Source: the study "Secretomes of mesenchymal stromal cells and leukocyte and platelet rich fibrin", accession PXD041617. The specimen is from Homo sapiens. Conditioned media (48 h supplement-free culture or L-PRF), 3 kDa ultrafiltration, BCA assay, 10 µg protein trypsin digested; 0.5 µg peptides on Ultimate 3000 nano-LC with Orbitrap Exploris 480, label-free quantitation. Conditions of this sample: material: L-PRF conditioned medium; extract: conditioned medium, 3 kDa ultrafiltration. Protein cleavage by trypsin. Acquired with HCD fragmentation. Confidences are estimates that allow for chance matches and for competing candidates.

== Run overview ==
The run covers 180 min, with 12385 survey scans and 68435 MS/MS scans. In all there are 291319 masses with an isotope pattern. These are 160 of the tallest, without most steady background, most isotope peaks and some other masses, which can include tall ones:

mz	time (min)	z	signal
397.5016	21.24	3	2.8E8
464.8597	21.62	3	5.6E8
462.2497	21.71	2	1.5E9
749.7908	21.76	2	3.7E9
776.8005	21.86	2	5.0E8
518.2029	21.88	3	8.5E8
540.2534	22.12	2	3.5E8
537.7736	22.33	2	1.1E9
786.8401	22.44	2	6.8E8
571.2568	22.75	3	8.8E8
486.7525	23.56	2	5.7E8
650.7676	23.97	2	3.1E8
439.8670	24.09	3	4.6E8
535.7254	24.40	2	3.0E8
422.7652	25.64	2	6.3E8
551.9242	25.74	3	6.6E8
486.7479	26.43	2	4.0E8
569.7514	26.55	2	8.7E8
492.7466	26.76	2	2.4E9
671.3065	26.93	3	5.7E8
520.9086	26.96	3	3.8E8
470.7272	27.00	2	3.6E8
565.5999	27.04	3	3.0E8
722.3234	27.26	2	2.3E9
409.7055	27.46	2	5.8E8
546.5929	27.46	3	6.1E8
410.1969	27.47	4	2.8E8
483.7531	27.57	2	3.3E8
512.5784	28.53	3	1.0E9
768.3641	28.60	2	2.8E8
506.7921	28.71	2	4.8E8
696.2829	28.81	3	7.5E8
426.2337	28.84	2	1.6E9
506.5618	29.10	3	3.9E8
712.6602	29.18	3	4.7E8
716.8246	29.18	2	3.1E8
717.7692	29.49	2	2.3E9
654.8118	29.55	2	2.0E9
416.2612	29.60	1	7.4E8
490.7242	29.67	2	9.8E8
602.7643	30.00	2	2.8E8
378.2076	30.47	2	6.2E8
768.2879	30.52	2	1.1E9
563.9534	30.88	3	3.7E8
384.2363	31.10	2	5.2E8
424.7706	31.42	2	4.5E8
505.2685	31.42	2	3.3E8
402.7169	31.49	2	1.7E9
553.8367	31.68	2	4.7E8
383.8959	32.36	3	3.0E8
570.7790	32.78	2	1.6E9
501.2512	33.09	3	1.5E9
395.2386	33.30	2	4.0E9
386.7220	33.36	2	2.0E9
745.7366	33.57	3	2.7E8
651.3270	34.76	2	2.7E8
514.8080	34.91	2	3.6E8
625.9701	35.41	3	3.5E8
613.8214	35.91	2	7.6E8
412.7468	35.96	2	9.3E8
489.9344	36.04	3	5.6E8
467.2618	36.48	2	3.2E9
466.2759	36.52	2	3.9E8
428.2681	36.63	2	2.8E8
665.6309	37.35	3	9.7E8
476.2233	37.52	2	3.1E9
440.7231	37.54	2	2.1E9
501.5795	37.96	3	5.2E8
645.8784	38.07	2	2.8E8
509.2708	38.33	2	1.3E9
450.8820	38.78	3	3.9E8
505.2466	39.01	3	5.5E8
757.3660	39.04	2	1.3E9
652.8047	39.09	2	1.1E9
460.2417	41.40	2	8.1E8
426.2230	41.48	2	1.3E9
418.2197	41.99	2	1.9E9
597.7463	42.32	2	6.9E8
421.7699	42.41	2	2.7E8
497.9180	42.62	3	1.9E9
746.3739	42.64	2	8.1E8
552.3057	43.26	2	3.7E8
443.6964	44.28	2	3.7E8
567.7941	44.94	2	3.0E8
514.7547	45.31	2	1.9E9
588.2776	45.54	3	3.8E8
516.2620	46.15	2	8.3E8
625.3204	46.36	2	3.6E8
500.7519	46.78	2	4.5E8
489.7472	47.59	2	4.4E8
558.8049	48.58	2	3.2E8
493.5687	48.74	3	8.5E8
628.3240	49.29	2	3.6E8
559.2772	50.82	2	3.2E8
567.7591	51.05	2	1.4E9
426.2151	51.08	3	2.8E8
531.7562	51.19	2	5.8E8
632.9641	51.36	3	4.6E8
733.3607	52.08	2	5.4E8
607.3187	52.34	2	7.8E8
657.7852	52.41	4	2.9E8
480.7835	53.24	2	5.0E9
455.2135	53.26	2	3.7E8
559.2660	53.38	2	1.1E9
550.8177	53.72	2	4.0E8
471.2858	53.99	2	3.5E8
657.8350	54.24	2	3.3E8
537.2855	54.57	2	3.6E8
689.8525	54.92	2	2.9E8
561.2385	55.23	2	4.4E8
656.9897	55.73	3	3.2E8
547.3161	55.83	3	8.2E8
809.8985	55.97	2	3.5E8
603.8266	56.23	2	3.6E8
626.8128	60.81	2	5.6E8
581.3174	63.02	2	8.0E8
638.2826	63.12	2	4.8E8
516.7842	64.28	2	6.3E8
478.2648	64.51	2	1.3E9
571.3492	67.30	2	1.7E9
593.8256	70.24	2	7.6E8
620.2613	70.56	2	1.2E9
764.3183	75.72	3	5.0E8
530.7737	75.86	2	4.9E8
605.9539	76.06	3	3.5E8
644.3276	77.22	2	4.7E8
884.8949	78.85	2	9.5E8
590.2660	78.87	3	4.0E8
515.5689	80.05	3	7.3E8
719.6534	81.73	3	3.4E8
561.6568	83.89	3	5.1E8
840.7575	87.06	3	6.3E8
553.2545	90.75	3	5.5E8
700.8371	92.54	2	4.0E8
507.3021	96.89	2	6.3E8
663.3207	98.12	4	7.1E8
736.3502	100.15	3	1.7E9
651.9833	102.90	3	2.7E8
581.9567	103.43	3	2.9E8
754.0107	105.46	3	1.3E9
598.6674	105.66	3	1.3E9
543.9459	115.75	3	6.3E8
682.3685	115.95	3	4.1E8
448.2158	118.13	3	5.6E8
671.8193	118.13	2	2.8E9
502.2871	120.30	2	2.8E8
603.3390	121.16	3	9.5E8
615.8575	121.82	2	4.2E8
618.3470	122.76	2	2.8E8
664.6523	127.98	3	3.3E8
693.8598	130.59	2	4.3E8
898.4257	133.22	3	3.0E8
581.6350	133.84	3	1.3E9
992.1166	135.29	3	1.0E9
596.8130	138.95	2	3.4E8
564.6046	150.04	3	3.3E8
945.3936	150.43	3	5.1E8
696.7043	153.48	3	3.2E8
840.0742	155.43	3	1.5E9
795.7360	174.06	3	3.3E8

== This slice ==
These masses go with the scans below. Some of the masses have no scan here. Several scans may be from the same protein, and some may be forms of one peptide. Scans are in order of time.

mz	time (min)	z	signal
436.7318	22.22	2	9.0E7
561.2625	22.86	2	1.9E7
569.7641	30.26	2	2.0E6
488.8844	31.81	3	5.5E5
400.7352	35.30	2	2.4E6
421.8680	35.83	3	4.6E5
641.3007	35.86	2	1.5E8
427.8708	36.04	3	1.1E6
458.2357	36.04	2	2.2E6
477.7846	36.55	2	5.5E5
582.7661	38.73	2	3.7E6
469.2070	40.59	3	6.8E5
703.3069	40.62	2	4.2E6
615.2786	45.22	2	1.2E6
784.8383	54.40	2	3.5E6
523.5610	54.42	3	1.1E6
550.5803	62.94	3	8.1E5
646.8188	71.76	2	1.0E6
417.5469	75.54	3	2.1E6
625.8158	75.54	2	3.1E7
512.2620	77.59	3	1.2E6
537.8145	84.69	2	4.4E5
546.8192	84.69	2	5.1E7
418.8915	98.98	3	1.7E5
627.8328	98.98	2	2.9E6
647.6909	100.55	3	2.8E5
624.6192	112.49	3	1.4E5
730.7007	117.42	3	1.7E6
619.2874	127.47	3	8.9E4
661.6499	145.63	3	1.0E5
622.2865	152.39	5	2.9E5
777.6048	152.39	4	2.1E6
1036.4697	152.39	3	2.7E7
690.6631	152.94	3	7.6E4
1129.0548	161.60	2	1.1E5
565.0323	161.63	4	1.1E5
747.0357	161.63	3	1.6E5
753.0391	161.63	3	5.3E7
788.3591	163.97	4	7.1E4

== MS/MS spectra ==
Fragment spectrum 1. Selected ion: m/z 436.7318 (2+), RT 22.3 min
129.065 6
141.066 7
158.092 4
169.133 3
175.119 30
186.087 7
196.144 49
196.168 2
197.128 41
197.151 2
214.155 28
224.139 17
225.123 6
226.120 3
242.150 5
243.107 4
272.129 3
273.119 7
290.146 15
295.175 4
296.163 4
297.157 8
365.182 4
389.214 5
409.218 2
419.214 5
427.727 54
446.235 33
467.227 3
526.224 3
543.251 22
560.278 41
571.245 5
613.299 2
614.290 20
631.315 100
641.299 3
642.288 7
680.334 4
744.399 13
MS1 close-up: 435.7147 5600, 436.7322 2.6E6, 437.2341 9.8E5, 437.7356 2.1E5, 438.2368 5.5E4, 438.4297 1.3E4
Candidates: {"QLANGVDR": 0.99}
Protein: Complement C3 (C3, P01024)
Peak assignments: y1 at 175.12; y2 at 290.15; y3 at 389.21; y4 at 446.24; y5 at 560.28; y6 at 631.32; y7 at 744.40; b2 at 242.15; y1-17 at 158.09; y2-17 at 273.12; y5-17 at 543.25; y5-17^2 at 272.13; y6-18 at 613.30; y6-17 at 614.29; b2-18 at 224.14; b2-17 at 225.12; b3-18 at 295.18; b3-17 at 296.16; b4-18 at 409.22; b5-17 at 467.23; b7-18 at 680.33; a2 at 214.16; parent-18^2 at 427.73; AN internal at 186.09; ANG internal at 243.11

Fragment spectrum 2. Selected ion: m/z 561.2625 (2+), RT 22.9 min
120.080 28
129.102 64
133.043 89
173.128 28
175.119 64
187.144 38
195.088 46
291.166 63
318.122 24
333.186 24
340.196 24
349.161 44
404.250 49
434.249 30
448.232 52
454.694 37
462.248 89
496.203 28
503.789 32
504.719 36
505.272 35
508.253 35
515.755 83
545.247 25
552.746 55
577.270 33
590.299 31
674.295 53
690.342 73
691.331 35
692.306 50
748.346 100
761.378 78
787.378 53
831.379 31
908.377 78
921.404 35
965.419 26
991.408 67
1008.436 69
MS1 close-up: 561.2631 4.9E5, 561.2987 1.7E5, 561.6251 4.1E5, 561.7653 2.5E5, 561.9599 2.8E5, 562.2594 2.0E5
Candidates: {"LC[Carbamidomethyl]RDELC[Carbamidomethyl]R": 0.99}
Protein: Complement C3 (C3, P01024)
Peak assignments: y1 at 175.12; y3 at 448.23; y4 at 577.27; y5 at 692.31; y7 at 1008.44; y7^2 at 504.72; b4 at 545.25; b5 at 674.30; b6 at 787.38; y2-17 at 318.12; y6-17 at 831.38; y7-17 at 991.41; y7-17^2 at 496.20; parent-17^2 at 552.75; C(cam) immonium at 133.04

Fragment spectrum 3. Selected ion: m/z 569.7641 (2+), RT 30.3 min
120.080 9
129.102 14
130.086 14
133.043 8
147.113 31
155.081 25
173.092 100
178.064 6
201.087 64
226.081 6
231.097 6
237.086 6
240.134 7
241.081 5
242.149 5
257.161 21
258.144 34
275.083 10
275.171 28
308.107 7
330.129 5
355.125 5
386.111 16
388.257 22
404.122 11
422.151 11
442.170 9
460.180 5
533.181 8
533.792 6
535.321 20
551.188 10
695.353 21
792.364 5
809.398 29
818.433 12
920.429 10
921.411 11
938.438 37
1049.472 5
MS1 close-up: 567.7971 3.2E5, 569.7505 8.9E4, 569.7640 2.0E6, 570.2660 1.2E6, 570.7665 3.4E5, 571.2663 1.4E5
Candidates: {"AEENC[Carbamidomethyl]FIQK": 0.99}
Protein: Complement C3 (C3, P01024)
Peak assignments: y1 at 147.11; y2 at 275.17; y3 at 388.26; y4 at 535.32; y5 at 695.35; y6 at 809.40; y7 at 938.44; b2 at 201.09; b3 at 330.13; y1-18 at 129.10; y1-17 at 130.09; y2-18 at 257.16; y2-17 at 258.14; y6-17 at 792.36; y7-18 at 920.43; y7-17 at 921.41; y8-18 at 1049.47; a2 at 173.09; IQ internal at 242.15; NC[Carbamidomethyl] internal at 275.08; C[Carbamidomethyl]F internal at 308.11; ENC[Carbamidomethyl]-18 internal at 386.11; ENC[Carbamidomethyl] internal at 404.12; NC[Carbamidomethyl]F internal at 422.15; ENC[Carbamidomethyl]F internal at 551.19; F immonium at 120.08; C(cam) immonium at 133.04

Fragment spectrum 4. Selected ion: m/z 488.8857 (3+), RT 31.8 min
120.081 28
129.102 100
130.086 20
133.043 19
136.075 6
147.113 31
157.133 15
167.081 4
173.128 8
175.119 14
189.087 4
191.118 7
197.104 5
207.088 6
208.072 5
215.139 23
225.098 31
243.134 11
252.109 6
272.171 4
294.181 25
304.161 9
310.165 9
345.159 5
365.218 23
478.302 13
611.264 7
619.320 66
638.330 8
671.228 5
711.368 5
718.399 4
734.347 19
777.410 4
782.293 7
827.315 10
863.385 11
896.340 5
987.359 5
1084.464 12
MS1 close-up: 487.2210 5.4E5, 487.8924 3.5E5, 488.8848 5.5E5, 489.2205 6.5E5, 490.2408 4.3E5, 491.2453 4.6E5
Candidates: {"[Carbamidomethyl]-VSHSEDDC[Carbamidomethyl]LAFK": 0.70}
Protein: Complement C3 (C3, P01024), if the peptide is right
Peak assignments: y1 at 147.11; y2 at 294.18; y3 at 365.22; y4 at 478.30; y5 at 638.33; y9 at 1084.46; y10^2 at 611.26; b7 at 827.32; y1-17 at 130.09; a1 at 129.10; SH-28 internal at 197.10; SH-18 internal at 207.09; SH internal at 225.10; C[Carbamidomethyl]LA internal at 345.16; F immonium at 120.08; C(cam) immonium at 133.04

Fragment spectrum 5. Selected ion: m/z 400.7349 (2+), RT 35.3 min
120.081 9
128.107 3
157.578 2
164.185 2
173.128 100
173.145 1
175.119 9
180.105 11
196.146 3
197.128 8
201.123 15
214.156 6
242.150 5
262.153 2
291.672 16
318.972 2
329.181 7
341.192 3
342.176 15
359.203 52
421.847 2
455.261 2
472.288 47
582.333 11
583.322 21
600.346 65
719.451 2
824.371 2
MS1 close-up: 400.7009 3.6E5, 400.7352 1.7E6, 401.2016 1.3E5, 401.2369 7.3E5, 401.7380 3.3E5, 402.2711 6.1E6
Candidates: {"SLQLPSR": 0.50, "SIQLPSR": 0.50}
Protein: Complement C3 (C3, P01024)
Peak assignments, assuming the first: y1 at 175.12; y2 at 262.15; y3 at 359.20; y4 at 472.29; y5 at 600.35; b2 at 201.12; b3 at 329.18; y3-18 at 341.19; y3-17 at 342.18; y4-17 at 455.26; y5-18 at 582.33; y5-17 at 583.32; y5-18^2 at 291.67; a2 at 173.13; LQ-28 internal at 214.16; LQ internal at 242.15

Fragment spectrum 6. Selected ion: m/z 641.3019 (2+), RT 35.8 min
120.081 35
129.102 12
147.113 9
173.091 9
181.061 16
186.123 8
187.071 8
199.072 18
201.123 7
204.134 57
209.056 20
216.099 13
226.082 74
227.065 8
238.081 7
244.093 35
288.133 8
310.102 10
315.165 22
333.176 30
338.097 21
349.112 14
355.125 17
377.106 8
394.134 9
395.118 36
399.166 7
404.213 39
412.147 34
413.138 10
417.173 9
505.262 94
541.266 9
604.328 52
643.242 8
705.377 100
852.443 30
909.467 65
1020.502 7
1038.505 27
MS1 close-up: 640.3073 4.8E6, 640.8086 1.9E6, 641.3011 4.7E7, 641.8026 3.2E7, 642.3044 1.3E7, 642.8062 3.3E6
Candidates: {"ENEGFTVTAEGK": 0.99}
Protein: Complement C3 (C3, P01024)
Peak assignments: y1 at 147.11; y2 at 204.13; y3 at 333.18; y4 at 404.21; y5 at 505.26; y6 at 604.33; y7 at 705.38; y8 at 852.44; y9 at 909.47; y10 at 1038.51; b2 at 244.09; y1-18 at 129.10; y2-18 at 186.12; y3-18 at 315.17; y10-18 at 1020.50; b2-18 at 226.08; b2-17 at 227.07; b3-18 at 355.13; b4-18 at 412.15; a2 at 216.10; TA internal at 173.09; EG internal at 187.07; TV internal at 201.12; F immonium at 120.08

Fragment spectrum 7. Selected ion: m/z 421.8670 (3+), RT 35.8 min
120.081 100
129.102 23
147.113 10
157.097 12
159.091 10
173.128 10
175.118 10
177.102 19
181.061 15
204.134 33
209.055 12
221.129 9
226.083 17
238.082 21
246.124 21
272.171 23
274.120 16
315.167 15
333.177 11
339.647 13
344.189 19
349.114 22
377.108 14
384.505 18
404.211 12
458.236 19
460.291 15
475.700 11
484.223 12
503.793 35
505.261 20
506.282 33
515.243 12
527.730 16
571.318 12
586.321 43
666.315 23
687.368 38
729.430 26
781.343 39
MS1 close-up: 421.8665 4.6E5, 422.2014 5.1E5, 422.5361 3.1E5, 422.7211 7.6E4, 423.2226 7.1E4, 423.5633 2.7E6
Candidates: {"ENEGFTVT[Dehydrated]AEGK": 0.30, "ENEGFT[Dehydrated]VTAEGK": 0.20}
Protein: Complement C3 (C3, P01024), if the peptide is right
Peak assignments, assuming the first: y1 at 147.11; y2 at 204.13; y3 at 333.18; y4 at 404.21; y6 at 586.32; y7 at 687.37; y7^2 at 344.19; y1-18 at 129.10; y3-18 at 315.17; b2-18 at 226.08; F immonium at 120.08

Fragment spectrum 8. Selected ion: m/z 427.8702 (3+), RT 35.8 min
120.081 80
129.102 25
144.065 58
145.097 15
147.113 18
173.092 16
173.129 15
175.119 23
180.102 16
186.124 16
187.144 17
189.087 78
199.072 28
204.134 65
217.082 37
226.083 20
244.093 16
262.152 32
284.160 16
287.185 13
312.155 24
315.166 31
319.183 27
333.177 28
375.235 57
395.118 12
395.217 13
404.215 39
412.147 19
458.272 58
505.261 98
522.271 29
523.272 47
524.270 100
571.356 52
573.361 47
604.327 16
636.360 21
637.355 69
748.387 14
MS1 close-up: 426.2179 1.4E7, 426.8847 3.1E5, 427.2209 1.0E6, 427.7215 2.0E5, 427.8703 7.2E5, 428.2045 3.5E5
The same neutral mass as scan 6, at another charge and at about the same time. Shared peaks include that scan's b2, y1, y2, y3, y4, y5 and y6.
Candidates: {"ENEGFTVTAEGK": 0.99}
Protein: Complement C3 (C3, P01024)
Peak assignments: y1 at 147.11; y2 at 204.13; y3 at 333.18; y4 at 404.22; y5 at 505.26; y6 at 604.33; b2 at 244.09; y1-18 at 129.10; y2-18 at 186.12; y3-18 at 315.17; b2-18 at 226.08; b4-18 at 412.15; F immonium at 120.08

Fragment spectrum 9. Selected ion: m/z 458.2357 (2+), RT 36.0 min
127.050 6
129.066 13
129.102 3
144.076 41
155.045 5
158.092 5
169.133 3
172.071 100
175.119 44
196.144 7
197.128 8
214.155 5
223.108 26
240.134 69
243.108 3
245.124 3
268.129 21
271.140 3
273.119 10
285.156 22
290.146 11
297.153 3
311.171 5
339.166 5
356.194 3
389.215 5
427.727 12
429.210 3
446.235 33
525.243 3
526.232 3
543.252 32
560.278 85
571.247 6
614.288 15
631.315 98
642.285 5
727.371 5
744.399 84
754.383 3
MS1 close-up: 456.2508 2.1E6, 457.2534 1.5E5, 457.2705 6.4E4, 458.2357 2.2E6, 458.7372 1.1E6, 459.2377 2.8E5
Compared with scan 1, the neutral mass is about 43.01 Da heavier. The peaks in common include that scan's y1, y2, y3, y4, y5, y6 and y7. Shifted by that mass: scan 1's b2 to 285.16.
Candidates: {"[Carbamyl]-QLANGVDR": 0.90}
Protein: Complement C3 (C3, P01024)
Peak assignments: y1 at 175.12; y2 at 290.15; y3 at 389.22; y4 at 446.24; y5 at 560.28; y6 at 631.32; y7 at 744.40; b1 at 172.07; b2 at 285.16; b3 at 356.19; y1-17 at 158.09; y2-17 at 273.12; y4-17 at 429.21; y5-17 at 543.25; y6-17 at 614.29; y7-17 at 727.37; b2-17 at 268.13; b3-17 at 339.17; a1 at 144.08; ANG internal at 243.11; NGV internal at 271.14

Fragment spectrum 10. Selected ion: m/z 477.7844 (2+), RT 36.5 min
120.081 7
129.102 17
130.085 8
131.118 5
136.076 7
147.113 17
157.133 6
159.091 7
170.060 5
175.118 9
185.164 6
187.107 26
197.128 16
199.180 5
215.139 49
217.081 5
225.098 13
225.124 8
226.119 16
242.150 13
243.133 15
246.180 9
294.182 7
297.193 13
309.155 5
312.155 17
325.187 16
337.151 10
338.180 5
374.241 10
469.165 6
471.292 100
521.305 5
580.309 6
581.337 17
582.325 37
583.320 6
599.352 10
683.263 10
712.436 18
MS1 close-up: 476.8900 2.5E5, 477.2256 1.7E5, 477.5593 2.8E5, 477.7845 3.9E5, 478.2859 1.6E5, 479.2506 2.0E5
Candidates: {"ELIQPGAVK": 0.99}
Protein: Complement C3 (C3, P01024)
Peak assignments: y1 at 147.11; y2 at 246.18; y4 at 374.24; y5 at 471.29; y6 at 599.35; y7 at 712.44; b2 at 243.13; b5 at 581.34; y1-18 at 129.10; y1-17 at 130.09; y6-17 at 582.33; b2-18 at 225.12; a2 at 215.14; QP internal at 226.12; IQ internal at 242.15; PGAV internal at 325.19

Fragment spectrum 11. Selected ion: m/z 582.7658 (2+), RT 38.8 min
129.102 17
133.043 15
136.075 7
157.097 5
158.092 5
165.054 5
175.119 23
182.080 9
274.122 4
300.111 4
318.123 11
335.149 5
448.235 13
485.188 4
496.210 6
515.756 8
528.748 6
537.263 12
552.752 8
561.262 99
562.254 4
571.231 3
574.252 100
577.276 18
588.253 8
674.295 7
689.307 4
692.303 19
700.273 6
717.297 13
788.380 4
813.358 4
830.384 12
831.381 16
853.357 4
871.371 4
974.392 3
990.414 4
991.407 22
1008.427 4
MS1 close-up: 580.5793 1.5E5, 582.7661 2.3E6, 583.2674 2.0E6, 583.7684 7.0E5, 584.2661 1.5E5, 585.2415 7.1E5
Against scan 2, this peptide measures about 43.01 Da heavier. Shared peaks include that scan's y1, y3, y4, y5 and y7. Moved by the same mass: scan 2's b4 to 588.25, b5 to 717.30, b6 to 830.38.
Candidates: {"[Carbamyl]-LC[Carbamidomethyl]RDELC[Carbamidomethyl]R": 0.90}
Protein: Complement C3 (C3, P01024)
Peak assignments: y1 at 175.12; y2 at 335.15; y3 at 448.24; y4 at 577.28; y5 at 692.30; y7 at 1008.43; b1 at 157.10; b4 at 588.25; b5 at 717.30; b6 at 830.38; b7 at 990.41; y1-17 at 158.09; y2-17 at 318.12; y5-18 at 674.30; y6-17 at 831.38; y7-17 at 991.41; y7-17^2 at 496.21; b4-17 at 571.23; b5-17 at 700.27; b6-17 at 813.36; a1 at 129.10; a5 at 689.31; parent-17^2 at 574.25; LC[Carbamidomethyl] internal at 274.12; C(cam) immonium at 133.04

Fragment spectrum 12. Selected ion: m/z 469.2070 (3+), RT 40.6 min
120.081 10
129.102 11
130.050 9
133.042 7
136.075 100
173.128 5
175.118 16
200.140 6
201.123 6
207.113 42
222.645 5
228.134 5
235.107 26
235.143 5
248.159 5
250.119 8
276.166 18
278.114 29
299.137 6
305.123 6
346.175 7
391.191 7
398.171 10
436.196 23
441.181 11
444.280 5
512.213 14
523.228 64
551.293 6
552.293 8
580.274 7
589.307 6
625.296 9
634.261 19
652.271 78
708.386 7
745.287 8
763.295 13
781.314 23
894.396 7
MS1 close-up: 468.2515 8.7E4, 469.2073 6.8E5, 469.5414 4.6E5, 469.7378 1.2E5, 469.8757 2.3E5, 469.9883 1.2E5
Candidates: {"AYYNLEESC[Carbamidomethyl]TR": 0.99}
Protein: Complement C3 (C3, P01024)
Peak assignments: y1 at 175.12; y2 at 276.17; y3 at 436.20; y4 at 523.23; y5 at 652.27; y6 at 781.31; y7 at 894.40; b2 at 235.11; b3 at 398.17; b4 at 512.21; b5 at 625.30; y5-18 at 634.26; y6-18 at 763.30; a2 at 207.11; NL-28 internal at 200.14; NL internal at 228.13; YN-28 internal at 250.12; YN internal at 278.11; C(cam) immonium at 133.04; Y immonium at 136.08

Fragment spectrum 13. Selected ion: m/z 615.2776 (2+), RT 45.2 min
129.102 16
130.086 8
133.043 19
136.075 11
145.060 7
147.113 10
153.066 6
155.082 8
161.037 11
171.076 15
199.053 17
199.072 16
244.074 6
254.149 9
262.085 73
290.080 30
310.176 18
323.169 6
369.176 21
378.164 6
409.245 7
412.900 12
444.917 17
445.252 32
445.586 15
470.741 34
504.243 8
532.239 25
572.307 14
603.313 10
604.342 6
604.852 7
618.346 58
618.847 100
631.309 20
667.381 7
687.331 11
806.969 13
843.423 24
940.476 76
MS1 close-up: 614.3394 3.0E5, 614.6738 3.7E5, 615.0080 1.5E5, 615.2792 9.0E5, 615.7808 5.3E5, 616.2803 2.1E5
Candidates: {"C[Carbamidomethyl]EPGVDYVYK": 0.99}
Protein: Complement C3 (C3, P01024)
Peak assignments: y1 at 147.11; y2 at 310.18; y3 at 409.25; y4 at 572.31; y5 at 687.33; y7 at 843.42; y8 at 940.48; y8^2 at 470.74; b2 at 290.08; y1-18 at 129.10; y1-17 at 130.09; a1 at 133.04; a2 at 262.09; PG internal at 155.08; PGV internal at 254.15; PGVD internal at 369.18; VDY internal at 378.16; PGVDY internal at 532.24; PGVDYV internal at 631.31; Y immonium at 136.08

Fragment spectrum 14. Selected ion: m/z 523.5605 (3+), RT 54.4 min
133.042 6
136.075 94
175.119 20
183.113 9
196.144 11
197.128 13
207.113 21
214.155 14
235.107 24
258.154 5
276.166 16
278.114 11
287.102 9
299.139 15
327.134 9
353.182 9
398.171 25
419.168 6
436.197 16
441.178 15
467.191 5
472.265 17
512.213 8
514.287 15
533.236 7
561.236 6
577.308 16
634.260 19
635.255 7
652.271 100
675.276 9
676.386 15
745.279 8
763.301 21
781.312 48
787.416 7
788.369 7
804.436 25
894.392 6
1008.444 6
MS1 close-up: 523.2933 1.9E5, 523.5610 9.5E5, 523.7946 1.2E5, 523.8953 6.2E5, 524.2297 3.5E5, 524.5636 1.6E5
Compared with scan 12, the neutral mass is about 163.06 Da heavier. The peaks in common include scan 12's y1, y2, y3, y5, y6 and y7. Moved by the same mass: that scan's b2 to 398.17 (b3 here), b3 to 561.24 (b4 here), b4 to 675.28 (b5 here).
Candidates: {"YAYYNLEESC[Carbamidomethyl]TR": 0.99}
Protein: Complement C3 (C3, P01024)
Peak assignments: y1 at 175.12; y2 at 276.17; y3 at 436.20; y5 at 652.27; y6 at 781.31; y7 at 894.39; y8 at 1008.44; b2 at 235.11; b3 at 398.17; b4 at 561.24; b5 at 675.28; y2-18 at 258.15; y3-17 at 419.17; y5-18 at 634.26; y6-18 at 763.30; a2 at 207.11; a4 at 533.24; YN internal at 278.11; YY-28 internal at 299.14; YY internal at 327.13; YYN internal at 441.18; AYYN internal at 512.21; C(cam) immonium at 133.04; Y immonium at 136.08

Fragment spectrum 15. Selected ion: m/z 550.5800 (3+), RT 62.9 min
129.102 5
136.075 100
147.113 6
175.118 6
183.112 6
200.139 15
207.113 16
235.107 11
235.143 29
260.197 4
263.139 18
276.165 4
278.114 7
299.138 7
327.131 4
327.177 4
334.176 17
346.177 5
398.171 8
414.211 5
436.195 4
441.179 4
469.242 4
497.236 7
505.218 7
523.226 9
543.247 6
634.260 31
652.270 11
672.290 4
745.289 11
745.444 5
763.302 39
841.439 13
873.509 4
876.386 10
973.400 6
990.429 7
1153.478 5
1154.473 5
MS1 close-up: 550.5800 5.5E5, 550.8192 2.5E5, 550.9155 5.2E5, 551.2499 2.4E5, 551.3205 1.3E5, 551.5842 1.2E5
Relative to scan 14, this peptide measures about 81.06 Da heavier. The peaks in common include that scan's y1, y2, y3 and y5.
Candidates: {"VYAYYNLE[Dehydrated]ESC[Carbamidomethyl]TR": 0.60, "VYAYYNLEE[Dehydrated]SC[Carbamidomethyl]TR": 0.15, "VYAYYNLEES[Dehydrated]C[Carbamidomethyl]TR": 0.10}
Protein: Complement C3 (C3, P01024)
Peak assignments, assuming the first: y1 at 175.12; y2 at 276.17; y3 at 436.20; y4 at 523.23; y5 at 652.27; y6 at 763.30; y7 at 876.39; y8 at 990.43; y9 at 1153.48; b2 at 263.14; b3 at 334.18; b4 at 497.24; y4-18 at 505.22; y5-18 at 634.26; y6-18 at 745.29; y8-17 at 973.40; a2 at 235.14; a4 at 469.24; YA-28 internal at 207.11; YA internal at 235.11; YN internal at 278.11; YY-28 internal at 299.14; YY internal at 327.13; YAY internal at 398.17; YYN internal at 441.18; Y immonium at 136.08; y9+i at 1154.47

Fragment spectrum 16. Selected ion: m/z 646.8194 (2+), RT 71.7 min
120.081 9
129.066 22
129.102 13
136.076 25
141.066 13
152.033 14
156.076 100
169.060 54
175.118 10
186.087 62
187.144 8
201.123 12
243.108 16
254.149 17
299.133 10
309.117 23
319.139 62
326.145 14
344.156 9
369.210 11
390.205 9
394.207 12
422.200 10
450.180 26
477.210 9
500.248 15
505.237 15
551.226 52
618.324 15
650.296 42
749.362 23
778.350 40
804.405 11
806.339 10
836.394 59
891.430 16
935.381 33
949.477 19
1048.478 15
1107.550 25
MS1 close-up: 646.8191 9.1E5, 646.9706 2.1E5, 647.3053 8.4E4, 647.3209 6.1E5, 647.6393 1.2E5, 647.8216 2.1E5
Candidates: {"GQGTLSVVTMYH": 0.99}
Protein: Complement C3 (C3, P01024)
Peak assignments: y1 at 156.08; y2 at 319.14; y3 at 450.18; y4 at 551.23; y5 at 650.30; y6 at 749.36; y7 at 836.39; y8 at 949.48; y10 at 1107.55; b2 at 186.09; b3 at 243.11; b4 at 344.16; b2-17 at 169.06; b4-18 at 326.15; LS internal at 201.12; Y immonium at 136.08

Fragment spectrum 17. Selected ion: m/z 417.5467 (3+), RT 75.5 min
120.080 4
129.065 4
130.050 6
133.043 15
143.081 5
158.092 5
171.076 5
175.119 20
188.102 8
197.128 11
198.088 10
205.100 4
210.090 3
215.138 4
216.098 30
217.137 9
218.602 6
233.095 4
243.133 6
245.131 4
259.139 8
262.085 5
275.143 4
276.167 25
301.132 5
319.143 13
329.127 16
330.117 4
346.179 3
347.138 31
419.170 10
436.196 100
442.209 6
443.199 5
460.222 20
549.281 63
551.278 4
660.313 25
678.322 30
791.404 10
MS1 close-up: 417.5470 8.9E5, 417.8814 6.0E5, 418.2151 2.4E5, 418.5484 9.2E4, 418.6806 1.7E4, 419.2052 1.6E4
Candidates: {"NTMILEIC[Carbamidomethyl]TR": 0.99}
Protein: Complement C3 (C3, P01024)
Peak assignments: y1 at 175.12; y2 at 276.17; y3 at 436.20; y3^2 at 218.60; y4 at 549.28; y4^2 at 275.14; y5 at 678.32; y6 at 791.40; b2 at 216.10; b3 at 347.14; b4 at 460.22; y1-17 at 158.09; y2-17 at 259.14; y3-17 at 419.17; y3-17^2 at 210.09; y5-18 at 660.31; b2-18 at 198.09; b3-18 at 329.13; b4-18 at 442.21; b4-17 at 443.20; a2 at 188.10; a3 at 319.14; TM-28 internal at 205.10; LE-28 internal at 215.14; MI-28 internal at 217.14; TM internal at 233.10; LE internal at 243.13; MI internal at 245.13; C[Carbamidomethyl]T internal at 262.09; TMI internal at 346.18; C(cam) immonium at 133.04

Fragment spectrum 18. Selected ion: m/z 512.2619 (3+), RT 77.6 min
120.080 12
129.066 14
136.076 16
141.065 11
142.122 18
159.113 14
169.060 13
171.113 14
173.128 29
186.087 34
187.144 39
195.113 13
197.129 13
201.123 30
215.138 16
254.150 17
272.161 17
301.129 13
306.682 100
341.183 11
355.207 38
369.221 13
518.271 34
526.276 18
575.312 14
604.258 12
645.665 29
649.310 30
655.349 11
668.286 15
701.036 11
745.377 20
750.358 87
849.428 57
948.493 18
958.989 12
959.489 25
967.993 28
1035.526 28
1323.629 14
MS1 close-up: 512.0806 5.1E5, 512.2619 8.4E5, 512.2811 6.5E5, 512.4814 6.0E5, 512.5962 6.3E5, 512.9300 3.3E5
Candidates: no peptide assigned

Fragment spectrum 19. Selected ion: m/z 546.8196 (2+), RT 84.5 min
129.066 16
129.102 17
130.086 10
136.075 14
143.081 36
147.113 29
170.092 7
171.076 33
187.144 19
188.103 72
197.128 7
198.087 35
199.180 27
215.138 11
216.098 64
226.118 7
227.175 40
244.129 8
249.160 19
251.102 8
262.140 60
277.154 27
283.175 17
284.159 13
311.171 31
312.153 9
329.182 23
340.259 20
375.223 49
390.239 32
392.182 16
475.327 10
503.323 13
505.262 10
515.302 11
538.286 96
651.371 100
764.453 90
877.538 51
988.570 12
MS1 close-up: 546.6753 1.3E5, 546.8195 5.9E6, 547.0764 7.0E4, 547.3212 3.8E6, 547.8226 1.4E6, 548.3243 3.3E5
Candidates: {"NTLIIYLDK": 0.99}
Protein: Complement C3 (C3, P01024)
Peak assignments: y1 at 147.11; y2 at 262.14; y3 at 375.22; y4 at 538.29; y5 at 651.37; y6 at 764.45; y7 at 877.54; b2 at 216.10; b3 at 329.18; y1-18 at 129.10; y1-17 at 130.09; y2-18 at 244.13; b2-18 at 198.09; b3-18 at 311.17; b3-17 at 312.15; a2 at 188.10; TL-28 internal at 187.14; TL-18 internal at 197.13; LI-28 internal at 199.18; TL internal at 215.14; LI internal at 227.18; IY-28 internal at 249.16; IY internal at 277.15; LII internal at 340.26; IIY internal at 390.24; YLD internal at 392.18; LIIY internal at 503.32; IYLD internal at 505.26; Y immonium at 136.08

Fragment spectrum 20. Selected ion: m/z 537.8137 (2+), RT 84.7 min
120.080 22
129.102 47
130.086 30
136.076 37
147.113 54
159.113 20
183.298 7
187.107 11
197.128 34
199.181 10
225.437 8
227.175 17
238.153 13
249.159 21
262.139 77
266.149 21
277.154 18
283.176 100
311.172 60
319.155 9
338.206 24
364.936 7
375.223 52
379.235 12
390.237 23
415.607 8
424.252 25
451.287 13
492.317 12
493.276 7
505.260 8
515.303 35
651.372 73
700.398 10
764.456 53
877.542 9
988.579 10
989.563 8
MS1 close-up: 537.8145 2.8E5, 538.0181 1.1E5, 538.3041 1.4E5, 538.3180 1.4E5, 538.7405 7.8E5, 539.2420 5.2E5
Against scan 19, the neutral mass is about 18.01 Da lighter. Recurring here: that scan's y1, y2, y3, y5, y6 and y7. Shifted by that mass: that scan's b3 to 311.17.
Candidates: {"NT[Dehydrated]LIIYLDK": 0.85}
Protein: Complement C3 (C3, P01024)
Peak assignments: y1 at 147.11; y2 at 262.14; y3 at 375.22; y5 at 651.37; y6 at 764.46; y7 at 877.54; b3 at 311.17; b4 at 424.25; b6 at 700.40; y1-18 at 129.10; y1-17 at 130.09; a3 at 283.18; T[Dehydrated]L internal at 197.13; LI-28 internal at 199.18; LI internal at 227.18; IY-28 internal at 249.16; IY internal at 277.15; IIY internal at 390.24; Y immonium at 136.08

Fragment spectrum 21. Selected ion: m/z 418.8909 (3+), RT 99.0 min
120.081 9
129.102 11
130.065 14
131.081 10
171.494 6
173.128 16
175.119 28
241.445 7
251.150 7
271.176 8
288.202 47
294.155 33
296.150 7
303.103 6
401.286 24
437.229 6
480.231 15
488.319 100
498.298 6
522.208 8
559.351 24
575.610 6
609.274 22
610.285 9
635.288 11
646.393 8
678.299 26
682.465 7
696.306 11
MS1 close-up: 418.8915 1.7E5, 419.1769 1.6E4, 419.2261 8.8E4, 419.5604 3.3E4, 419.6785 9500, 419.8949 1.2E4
Candidates: {"[Carbamyl]-IHWESASLLR": 0.90}
Protein: Complement C3 (C3, P01024)
Peak assignments: y1 at 175.12; y2 at 288.20; y3 at 401.29; y4 at 488.32; y5 at 559.35; y6 at 646.39; b2 at 294.16; b3 at 480.23; b4 at 609.27; b5 at 696.31; y2-17 at 271.18; b5-18 at 678.30; a1 at 129.10

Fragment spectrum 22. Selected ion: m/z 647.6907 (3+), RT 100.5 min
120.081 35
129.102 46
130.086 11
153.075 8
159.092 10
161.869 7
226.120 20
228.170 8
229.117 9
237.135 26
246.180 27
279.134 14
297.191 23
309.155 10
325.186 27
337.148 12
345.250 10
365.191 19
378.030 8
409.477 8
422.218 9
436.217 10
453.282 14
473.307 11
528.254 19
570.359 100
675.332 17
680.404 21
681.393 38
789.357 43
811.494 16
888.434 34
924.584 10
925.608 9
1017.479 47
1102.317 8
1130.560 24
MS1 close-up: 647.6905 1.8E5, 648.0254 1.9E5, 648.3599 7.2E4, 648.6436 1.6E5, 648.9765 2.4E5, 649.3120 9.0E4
Candidates: {"VHQYFNVELIQPGAVKV": 0.99}
Protein: Complement C3 (C3, P01024)
Peak assignments: y2 at 246.18; y3 at 345.25; y5 at 473.31; y6 at 570.36; y8 at 811.49; y9 at 924.58; b2 at 237.14; b3 at 365.19; b4 at 528.25; b5 at 675.33; b6 at 789.36; b7 at 888.43; b8 at 1017.48; b9 at 1130.56; y2-18 at 228.17; y7-17 at 681.39; QP internal at 226.12; VE internal at 229.12; PGAV internal at 325.19; PGAVK internal at 453.28; F immonium at 120.08

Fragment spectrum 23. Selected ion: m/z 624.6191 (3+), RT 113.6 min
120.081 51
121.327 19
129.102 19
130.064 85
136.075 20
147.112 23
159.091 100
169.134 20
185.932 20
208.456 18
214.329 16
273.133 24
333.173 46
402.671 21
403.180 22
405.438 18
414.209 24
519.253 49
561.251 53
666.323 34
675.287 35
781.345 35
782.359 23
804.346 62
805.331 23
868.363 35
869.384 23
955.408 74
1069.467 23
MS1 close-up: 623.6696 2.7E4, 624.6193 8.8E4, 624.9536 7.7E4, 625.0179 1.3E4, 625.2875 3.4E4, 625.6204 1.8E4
Candidates: {"HYLM[Oxidation]WGLSSDFWGEK": 0.98}
Protein: Complement C3 (C3, P01024)
Peak assignments: y1 at 147.11; y3 at 333.17; y4 at 519.25; y5 at 666.32; y6 at 781.35; y7 at 868.36; y8 at 955.41; b3 at 414.21; b4 at 561.25; b6 at 804.35; b6^2 at 402.67; y1-18 at 129.10; a2 at 273.13; LSSD internal at 403.18; F immonium at 120.08; Y immonium at 136.08; W immonium at 159.09

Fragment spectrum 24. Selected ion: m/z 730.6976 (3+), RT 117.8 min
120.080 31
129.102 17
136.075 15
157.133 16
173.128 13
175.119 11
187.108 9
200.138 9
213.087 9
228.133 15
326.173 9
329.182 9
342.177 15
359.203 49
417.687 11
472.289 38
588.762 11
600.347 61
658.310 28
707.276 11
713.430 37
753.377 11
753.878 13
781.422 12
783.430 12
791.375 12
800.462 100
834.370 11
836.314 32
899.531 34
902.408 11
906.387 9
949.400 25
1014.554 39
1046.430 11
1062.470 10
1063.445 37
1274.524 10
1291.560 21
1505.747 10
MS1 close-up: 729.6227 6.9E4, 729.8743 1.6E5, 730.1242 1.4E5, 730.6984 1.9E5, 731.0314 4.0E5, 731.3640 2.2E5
Candidates: {"[Carbamyl]-DAPDHQELNLDVSLQLPSR": 0.40}
Protein: Complement C3 (C3, P01024), if the peptide is right
Peak assignments: y1 at 175.12; y3 at 359.20; y4 at 472.29; y5 at 600.35; y6 at 713.43; y7 at 800.46; y8 at 899.53; y9 at 1014.55; b6 at 707.28; b7 at 836.31; b8 at 949.40; b9 at 1063.45; b10^2 at 588.76; b11 at 1291.56; y3-17 at 342.18; y4-17^2 at 228.13; y7-17 at 783.43; b11-17 at 1274.52; VS internal at 187.11; PD internal at 213.09; SLQ internal at 329.18

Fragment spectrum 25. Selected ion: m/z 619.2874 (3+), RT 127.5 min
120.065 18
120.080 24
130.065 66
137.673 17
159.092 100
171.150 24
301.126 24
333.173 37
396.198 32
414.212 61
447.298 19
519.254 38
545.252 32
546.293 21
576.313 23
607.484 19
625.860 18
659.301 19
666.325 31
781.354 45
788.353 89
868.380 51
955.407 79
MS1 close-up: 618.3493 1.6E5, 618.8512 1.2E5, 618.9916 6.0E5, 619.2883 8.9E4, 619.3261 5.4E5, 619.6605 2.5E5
Relative to scan 23, the neutral mass is about 16.00 Da lighter. Recurring here: that scan's b3, y3, y4, y5, y6, y7 and y8. Moved by the same mass: scan 23's b4 to 545.25, b6 to 788.35.
Candidates: {"HYLMWGLSSDFWGEK": 0.99}
Protein: Complement C3 (C3, P01024)
Peak assignments: y3 at 333.17; y4 at 519.25; y5 at 666.33; y6 at 781.35; y7 at 868.38; y8 at 955.41; b2 at 301.13; b3 at 414.21; b4 at 545.25; b6 at 788.35; b3-18 at 396.20; F immonium at 120.08; W immonium at 159.09

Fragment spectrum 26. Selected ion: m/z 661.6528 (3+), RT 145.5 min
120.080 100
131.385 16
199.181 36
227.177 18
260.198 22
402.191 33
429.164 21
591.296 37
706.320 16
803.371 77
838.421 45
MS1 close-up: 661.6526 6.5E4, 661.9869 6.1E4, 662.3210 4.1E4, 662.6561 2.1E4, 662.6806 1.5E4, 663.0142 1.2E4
Candidates: {"ILDISMMTGFAPDTDDLK": 0.90}
Protein: Complement C3 (C3, P01024)
Peak assignments: y2 at 260.20; y5 at 591.30; y6 at 706.32; y7 at 803.37; y7^2 at 402.19; b2 at 227.18; a2 at 199.18; F immonium at 120.08

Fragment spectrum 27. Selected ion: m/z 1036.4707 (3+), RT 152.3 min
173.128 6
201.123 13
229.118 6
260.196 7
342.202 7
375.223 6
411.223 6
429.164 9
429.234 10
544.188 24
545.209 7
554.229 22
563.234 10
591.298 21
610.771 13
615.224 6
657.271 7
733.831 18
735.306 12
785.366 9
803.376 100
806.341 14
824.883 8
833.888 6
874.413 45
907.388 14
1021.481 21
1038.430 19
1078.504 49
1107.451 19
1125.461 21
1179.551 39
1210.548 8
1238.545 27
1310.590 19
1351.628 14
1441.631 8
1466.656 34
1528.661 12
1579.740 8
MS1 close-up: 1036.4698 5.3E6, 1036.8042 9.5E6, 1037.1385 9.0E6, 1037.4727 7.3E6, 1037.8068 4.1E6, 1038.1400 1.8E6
Compared with scan 26, this peptide measures about 1124.45 Da heavier. Shared peaks include that scan's y2, y5 and y7. Shifted by that mass: scan 26's b2 to 1351.63 (b12 here).
Candidates: {"YRGDQDATMSILDISMMTGFAPDTDDLK": 0.99}
Protein: Complement C3 (C3, P01024)
Peak assignments: y2 at 260.20; y3 at 375.22; y5 at 591.30; y7 at 803.38; y8 at 874.41; y9 at 1021.48; y10 at 1078.50; y11 at 1179.55; y12 at 1310.59; y13 at 1441.63; y14 at 1528.66; b6 at 735.31; b7 at 806.34; b8 at 907.39; b9 at 1038.43; b10 at 1125.46; b10^2 at 563.23; b11 at 1238.55; b12 at 1351.63; b13 at 1466.66; b13^2 at 733.83; b14 at 1579.74; b15^2 at 833.89; y7-18 at 785.37; b10-18 at 1107.45; b10-18^2 at 554.23; b11-18^2 at 610.77; b15-18^2 at 824.88; a11 at 1210.55; SI-28 internal at 173.13; SI internal at 201.12; LD internal at 229.12; ILD internal at 342.20; PDTD internal at 429.16; SILD internal at 429.23; PDTDD internal at 544.19; PDTDDL internal at 657.27

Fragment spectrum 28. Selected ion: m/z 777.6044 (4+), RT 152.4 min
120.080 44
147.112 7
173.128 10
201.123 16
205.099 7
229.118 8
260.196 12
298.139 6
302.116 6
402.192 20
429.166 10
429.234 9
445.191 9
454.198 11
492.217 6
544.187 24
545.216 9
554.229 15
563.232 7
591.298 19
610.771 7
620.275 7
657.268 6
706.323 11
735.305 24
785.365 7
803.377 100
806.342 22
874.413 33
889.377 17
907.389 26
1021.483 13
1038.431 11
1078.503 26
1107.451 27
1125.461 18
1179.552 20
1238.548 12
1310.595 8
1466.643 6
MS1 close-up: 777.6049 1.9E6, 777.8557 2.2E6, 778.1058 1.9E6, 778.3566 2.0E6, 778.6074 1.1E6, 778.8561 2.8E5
The same neutral mass as scan 27, at another charge and at about the same time. The peaks in common include scan 27's y2, y5, y7, y8, y9, y10, y11 and y12.
Candidates: {"YRGDQDATMSILDISMMTGFAPDTDDLK": 0.99}
Protein: Complement C3 (C3, P01024)
Peak assignments: y1 at 147.11; y2 at 260.20; y5 at 591.30; y6 at 706.32; y7 at 803.38; y7^2 at 402.19; y8 at 874.41; y9 at 1021.48; y10 at 1078.50; y11 at 1179.55; y12 at 1310.60; b4 at 492.22; b5 at 620.28; b6 at 735.31; b7 at 806.34; b8 at 907.39; b8^2 at 454.20; b9 at 1038.43; b10 at 1125.46; b10^2 at 563.23; b11 at 1238.55; b13 at 1466.64; y7-18 at 785.37; b8-18 at 889.38; b8-18^2 at 445.19; b10-18 at 1107.45; b10-18^2 at 554.23; b11-18^2 at 610.77; SI-28 internal at 173.13; SI internal at 201.12; GF internal at 205.10; LD internal at 229.12; SILD internal at 429.23; PDTDD internal at 544.19; PDTDDL internal at 657.27; F immonium at 120.08

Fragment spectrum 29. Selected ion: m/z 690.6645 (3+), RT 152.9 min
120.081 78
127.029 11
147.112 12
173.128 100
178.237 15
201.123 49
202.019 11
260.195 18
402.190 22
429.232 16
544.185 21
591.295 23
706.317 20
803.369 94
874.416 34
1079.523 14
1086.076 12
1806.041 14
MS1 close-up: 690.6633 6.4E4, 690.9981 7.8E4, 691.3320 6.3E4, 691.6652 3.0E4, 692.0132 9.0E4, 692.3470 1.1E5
Against scan 26, the neutral mass is about 87.04 Da heavier. Recurring here: that scan's y2, y5, y6, y7 and y7^2.
Candidates: {"SILDISMMTGFAPDTDDLK": 0.90}
Protein: Complement C3 (C3, P01024)
Peak assignments: y1 at 147.11; y2 at 260.20; y5 at 591.30; y6 at 706.32; y7 at 803.37; y7^2 at 402.19; y8 at 874.42; b2 at 201.12; b4 at 429.23; a2 at 173.13; PDTDD internal at 544.19; F immonium at 120.08

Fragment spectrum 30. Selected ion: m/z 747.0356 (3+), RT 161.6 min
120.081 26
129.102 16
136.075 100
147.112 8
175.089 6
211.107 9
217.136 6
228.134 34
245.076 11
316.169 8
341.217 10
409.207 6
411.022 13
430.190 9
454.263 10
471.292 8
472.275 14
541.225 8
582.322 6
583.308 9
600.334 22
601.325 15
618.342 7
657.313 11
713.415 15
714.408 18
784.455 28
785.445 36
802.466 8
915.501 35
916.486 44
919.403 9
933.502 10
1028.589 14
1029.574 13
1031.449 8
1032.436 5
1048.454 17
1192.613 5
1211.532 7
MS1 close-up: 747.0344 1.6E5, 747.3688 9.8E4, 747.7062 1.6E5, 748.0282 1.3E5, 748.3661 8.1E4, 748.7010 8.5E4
Candidates: unknown

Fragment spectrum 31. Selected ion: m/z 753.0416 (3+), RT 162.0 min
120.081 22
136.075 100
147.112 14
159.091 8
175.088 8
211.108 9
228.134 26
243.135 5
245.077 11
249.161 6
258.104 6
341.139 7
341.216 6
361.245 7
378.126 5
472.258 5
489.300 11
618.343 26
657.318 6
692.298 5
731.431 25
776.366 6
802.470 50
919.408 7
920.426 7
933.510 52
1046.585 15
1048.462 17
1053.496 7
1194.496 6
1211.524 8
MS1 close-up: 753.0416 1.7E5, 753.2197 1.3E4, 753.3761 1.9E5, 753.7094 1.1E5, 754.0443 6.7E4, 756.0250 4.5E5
Candidates: {"VQLSNDFDEYIMAIEQTIK": 0.99}
Protein: Complement C3 (C3, P01024)
Peak assignments: y1 at 147.11; y3 at 361.25; y4 at 489.30; y5 at 618.34; y6 at 731.43; y7 at 802.47; y8 at 933.51; y9 at 1046.59; b2 at 228.13; b3 at 341.22; b6 at 657.32; b8 at 919.41; b9 at 1048.46; b10 at 1211.52; b2-17 at 211.11; b10-17 at 1194.50; IE internal at 243.14; DE internal at 245.08; DFD internal at 378.13; F immonium at 120.08; Y immonium at 136.08

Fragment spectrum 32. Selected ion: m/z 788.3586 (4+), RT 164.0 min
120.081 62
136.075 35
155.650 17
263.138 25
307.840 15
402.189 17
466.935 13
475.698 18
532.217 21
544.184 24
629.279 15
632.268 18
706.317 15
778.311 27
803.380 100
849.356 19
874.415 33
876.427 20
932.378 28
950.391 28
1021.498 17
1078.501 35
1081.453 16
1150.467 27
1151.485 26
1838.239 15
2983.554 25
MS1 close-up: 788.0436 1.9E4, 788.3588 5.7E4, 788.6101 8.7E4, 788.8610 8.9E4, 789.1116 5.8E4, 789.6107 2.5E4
Candidates: {"[Carbamyl]-YRGDQDATMSILDISMMTGFAPDTDDLK": 0.40}
Protein: Complement C3 (C3, P01024), if the peptide is right
Peak assignments: y6 at 706.32; y7 at 803.38; y7^2 at 402.19; y8 at 874.42; y9 at 1021.50; y10 at 1078.50; b6 at 778.31; b7 at 849.36; b8 at 950.39; b8^2 at 475.70; b9 at 1081.45; b8-18 at 932.38; b9-18^2 at 532.22; b10-18 at 1150.47; b11-18^2 at 632.27; F immonium at 120.08; Y immonium at 136.08

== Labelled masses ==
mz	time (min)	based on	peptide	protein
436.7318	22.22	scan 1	QLANGVDR	C3
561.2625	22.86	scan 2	LC[Carbamidomethyl]RDELC[Carbamidomethyl]R	C3
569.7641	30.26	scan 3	AEENC[Carbamidomethyl]FIQK	C3
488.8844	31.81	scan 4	[Carbamidomethyl]-VSHSEDDC[Carbamidomethyl]LAFK (uncertain)	C3, if the peptide is right
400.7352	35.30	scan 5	SLQLPSR (I or L uncertain)	C3
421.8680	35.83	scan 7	ENEGFTVT[Dehydrated]AEGK (only a guess)	C3, if the peptide is right
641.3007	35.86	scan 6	ENEGFTVTAEGK	C3
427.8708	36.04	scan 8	ENEGFTVTAEGK	C3
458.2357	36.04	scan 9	[Carbamyl]-QLANGVDR	C3
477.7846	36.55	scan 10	ELIQPGAVK	C3
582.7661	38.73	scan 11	[Carbamyl]-LC[Carbamidomethyl]RDELC[Carbamidomethyl]R	C3
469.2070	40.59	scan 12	AYYNLEESC[Carbamidomethyl]TR	C3
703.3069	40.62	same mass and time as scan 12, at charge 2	AYYNLEESC[Carbamidomethyl]TR	C3
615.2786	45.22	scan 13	C[Carbamidomethyl]EPGVDYVYK	C3
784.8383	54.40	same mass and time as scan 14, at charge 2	YAYYNLEESC[Carbamidomethyl]TR	C3
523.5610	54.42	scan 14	YAYYNLEESC[Carbamidomethyl]TR	C3
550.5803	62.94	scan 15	VYAYYNLE[Dehydrated]ESC[Carbamidomethyl]TR (site uncertain)	C3
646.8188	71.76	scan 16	GQGTLSVVTMYH	C3
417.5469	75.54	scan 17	NTMILEIC[Carbamidomethyl]TR	C3
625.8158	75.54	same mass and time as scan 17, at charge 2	NTMILEIC[Carbamidomethyl]TR	C3
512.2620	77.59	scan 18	unknown	-
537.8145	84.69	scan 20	NT[Dehydrated]LIIYLDK	C3
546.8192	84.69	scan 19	NTLIIYLDK	C3
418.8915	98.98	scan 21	[Carbamyl]-IHWESASLLR	C3
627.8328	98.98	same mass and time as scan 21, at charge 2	[Carbamyl]-IHWESASLLR	C3
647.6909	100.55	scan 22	VHQYFNVELIQPGAVKV	C3
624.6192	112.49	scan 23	HYLM[Oxidation]WGLSSDFWGEK	C3
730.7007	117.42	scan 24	[Carbamyl]-DAPDHQELNLDVSLQLPSR (only a guess)	C3, if the peptide is right
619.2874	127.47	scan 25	HYLMWGLSSDFWGEK	C3
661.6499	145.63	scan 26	ILDISMMTGFAPDTDDLK	C3
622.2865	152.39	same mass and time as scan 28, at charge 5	YRGDQDATMSILDISMMTGFAPDTDDLK	C3
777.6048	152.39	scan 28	YRGDQDATMSILDISMMTGFAPDTDDLK	C3
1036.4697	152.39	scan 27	YRGDQDATMSILDISMMTGFAPDTDDLK	C3
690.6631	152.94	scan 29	SILDISMMTGFAPDTDDLK	C3
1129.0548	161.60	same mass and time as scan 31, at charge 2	VQLSNDFDEYIMAIEQTIK	C3
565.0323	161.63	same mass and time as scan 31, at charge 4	VQLSNDFDEYIMAIEQTIK	C3
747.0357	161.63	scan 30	unknown	-
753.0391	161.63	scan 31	VQLSNDFDEYIMAIEQTIK	C3
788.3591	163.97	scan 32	[Carbamyl]-YRGDQDATMSILDISMMTGFAPDTDDLK (only a guess)	C3, if the peptide is right

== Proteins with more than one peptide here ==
- Scans 1, 2, 3, 5, 6, 8, 9, 10, 11, 12, 13, 14, 15, 16, 17, 19, 20, 21, 22, 23, 25, 26, 27, 28, 29 and 31: 20 peptides of Complement C3 (C3, P01024). These scans cover residues 1297-1303, 1311-1320, 1326-1349, 1382-1427, 1442-1450, 1463-1491, 1505-1512, 1514-1522, 1537-1546, 1552-1570 and 1601-1615 of its 1663 residues. Scans 4, 7, 24 and 32 may belong here too.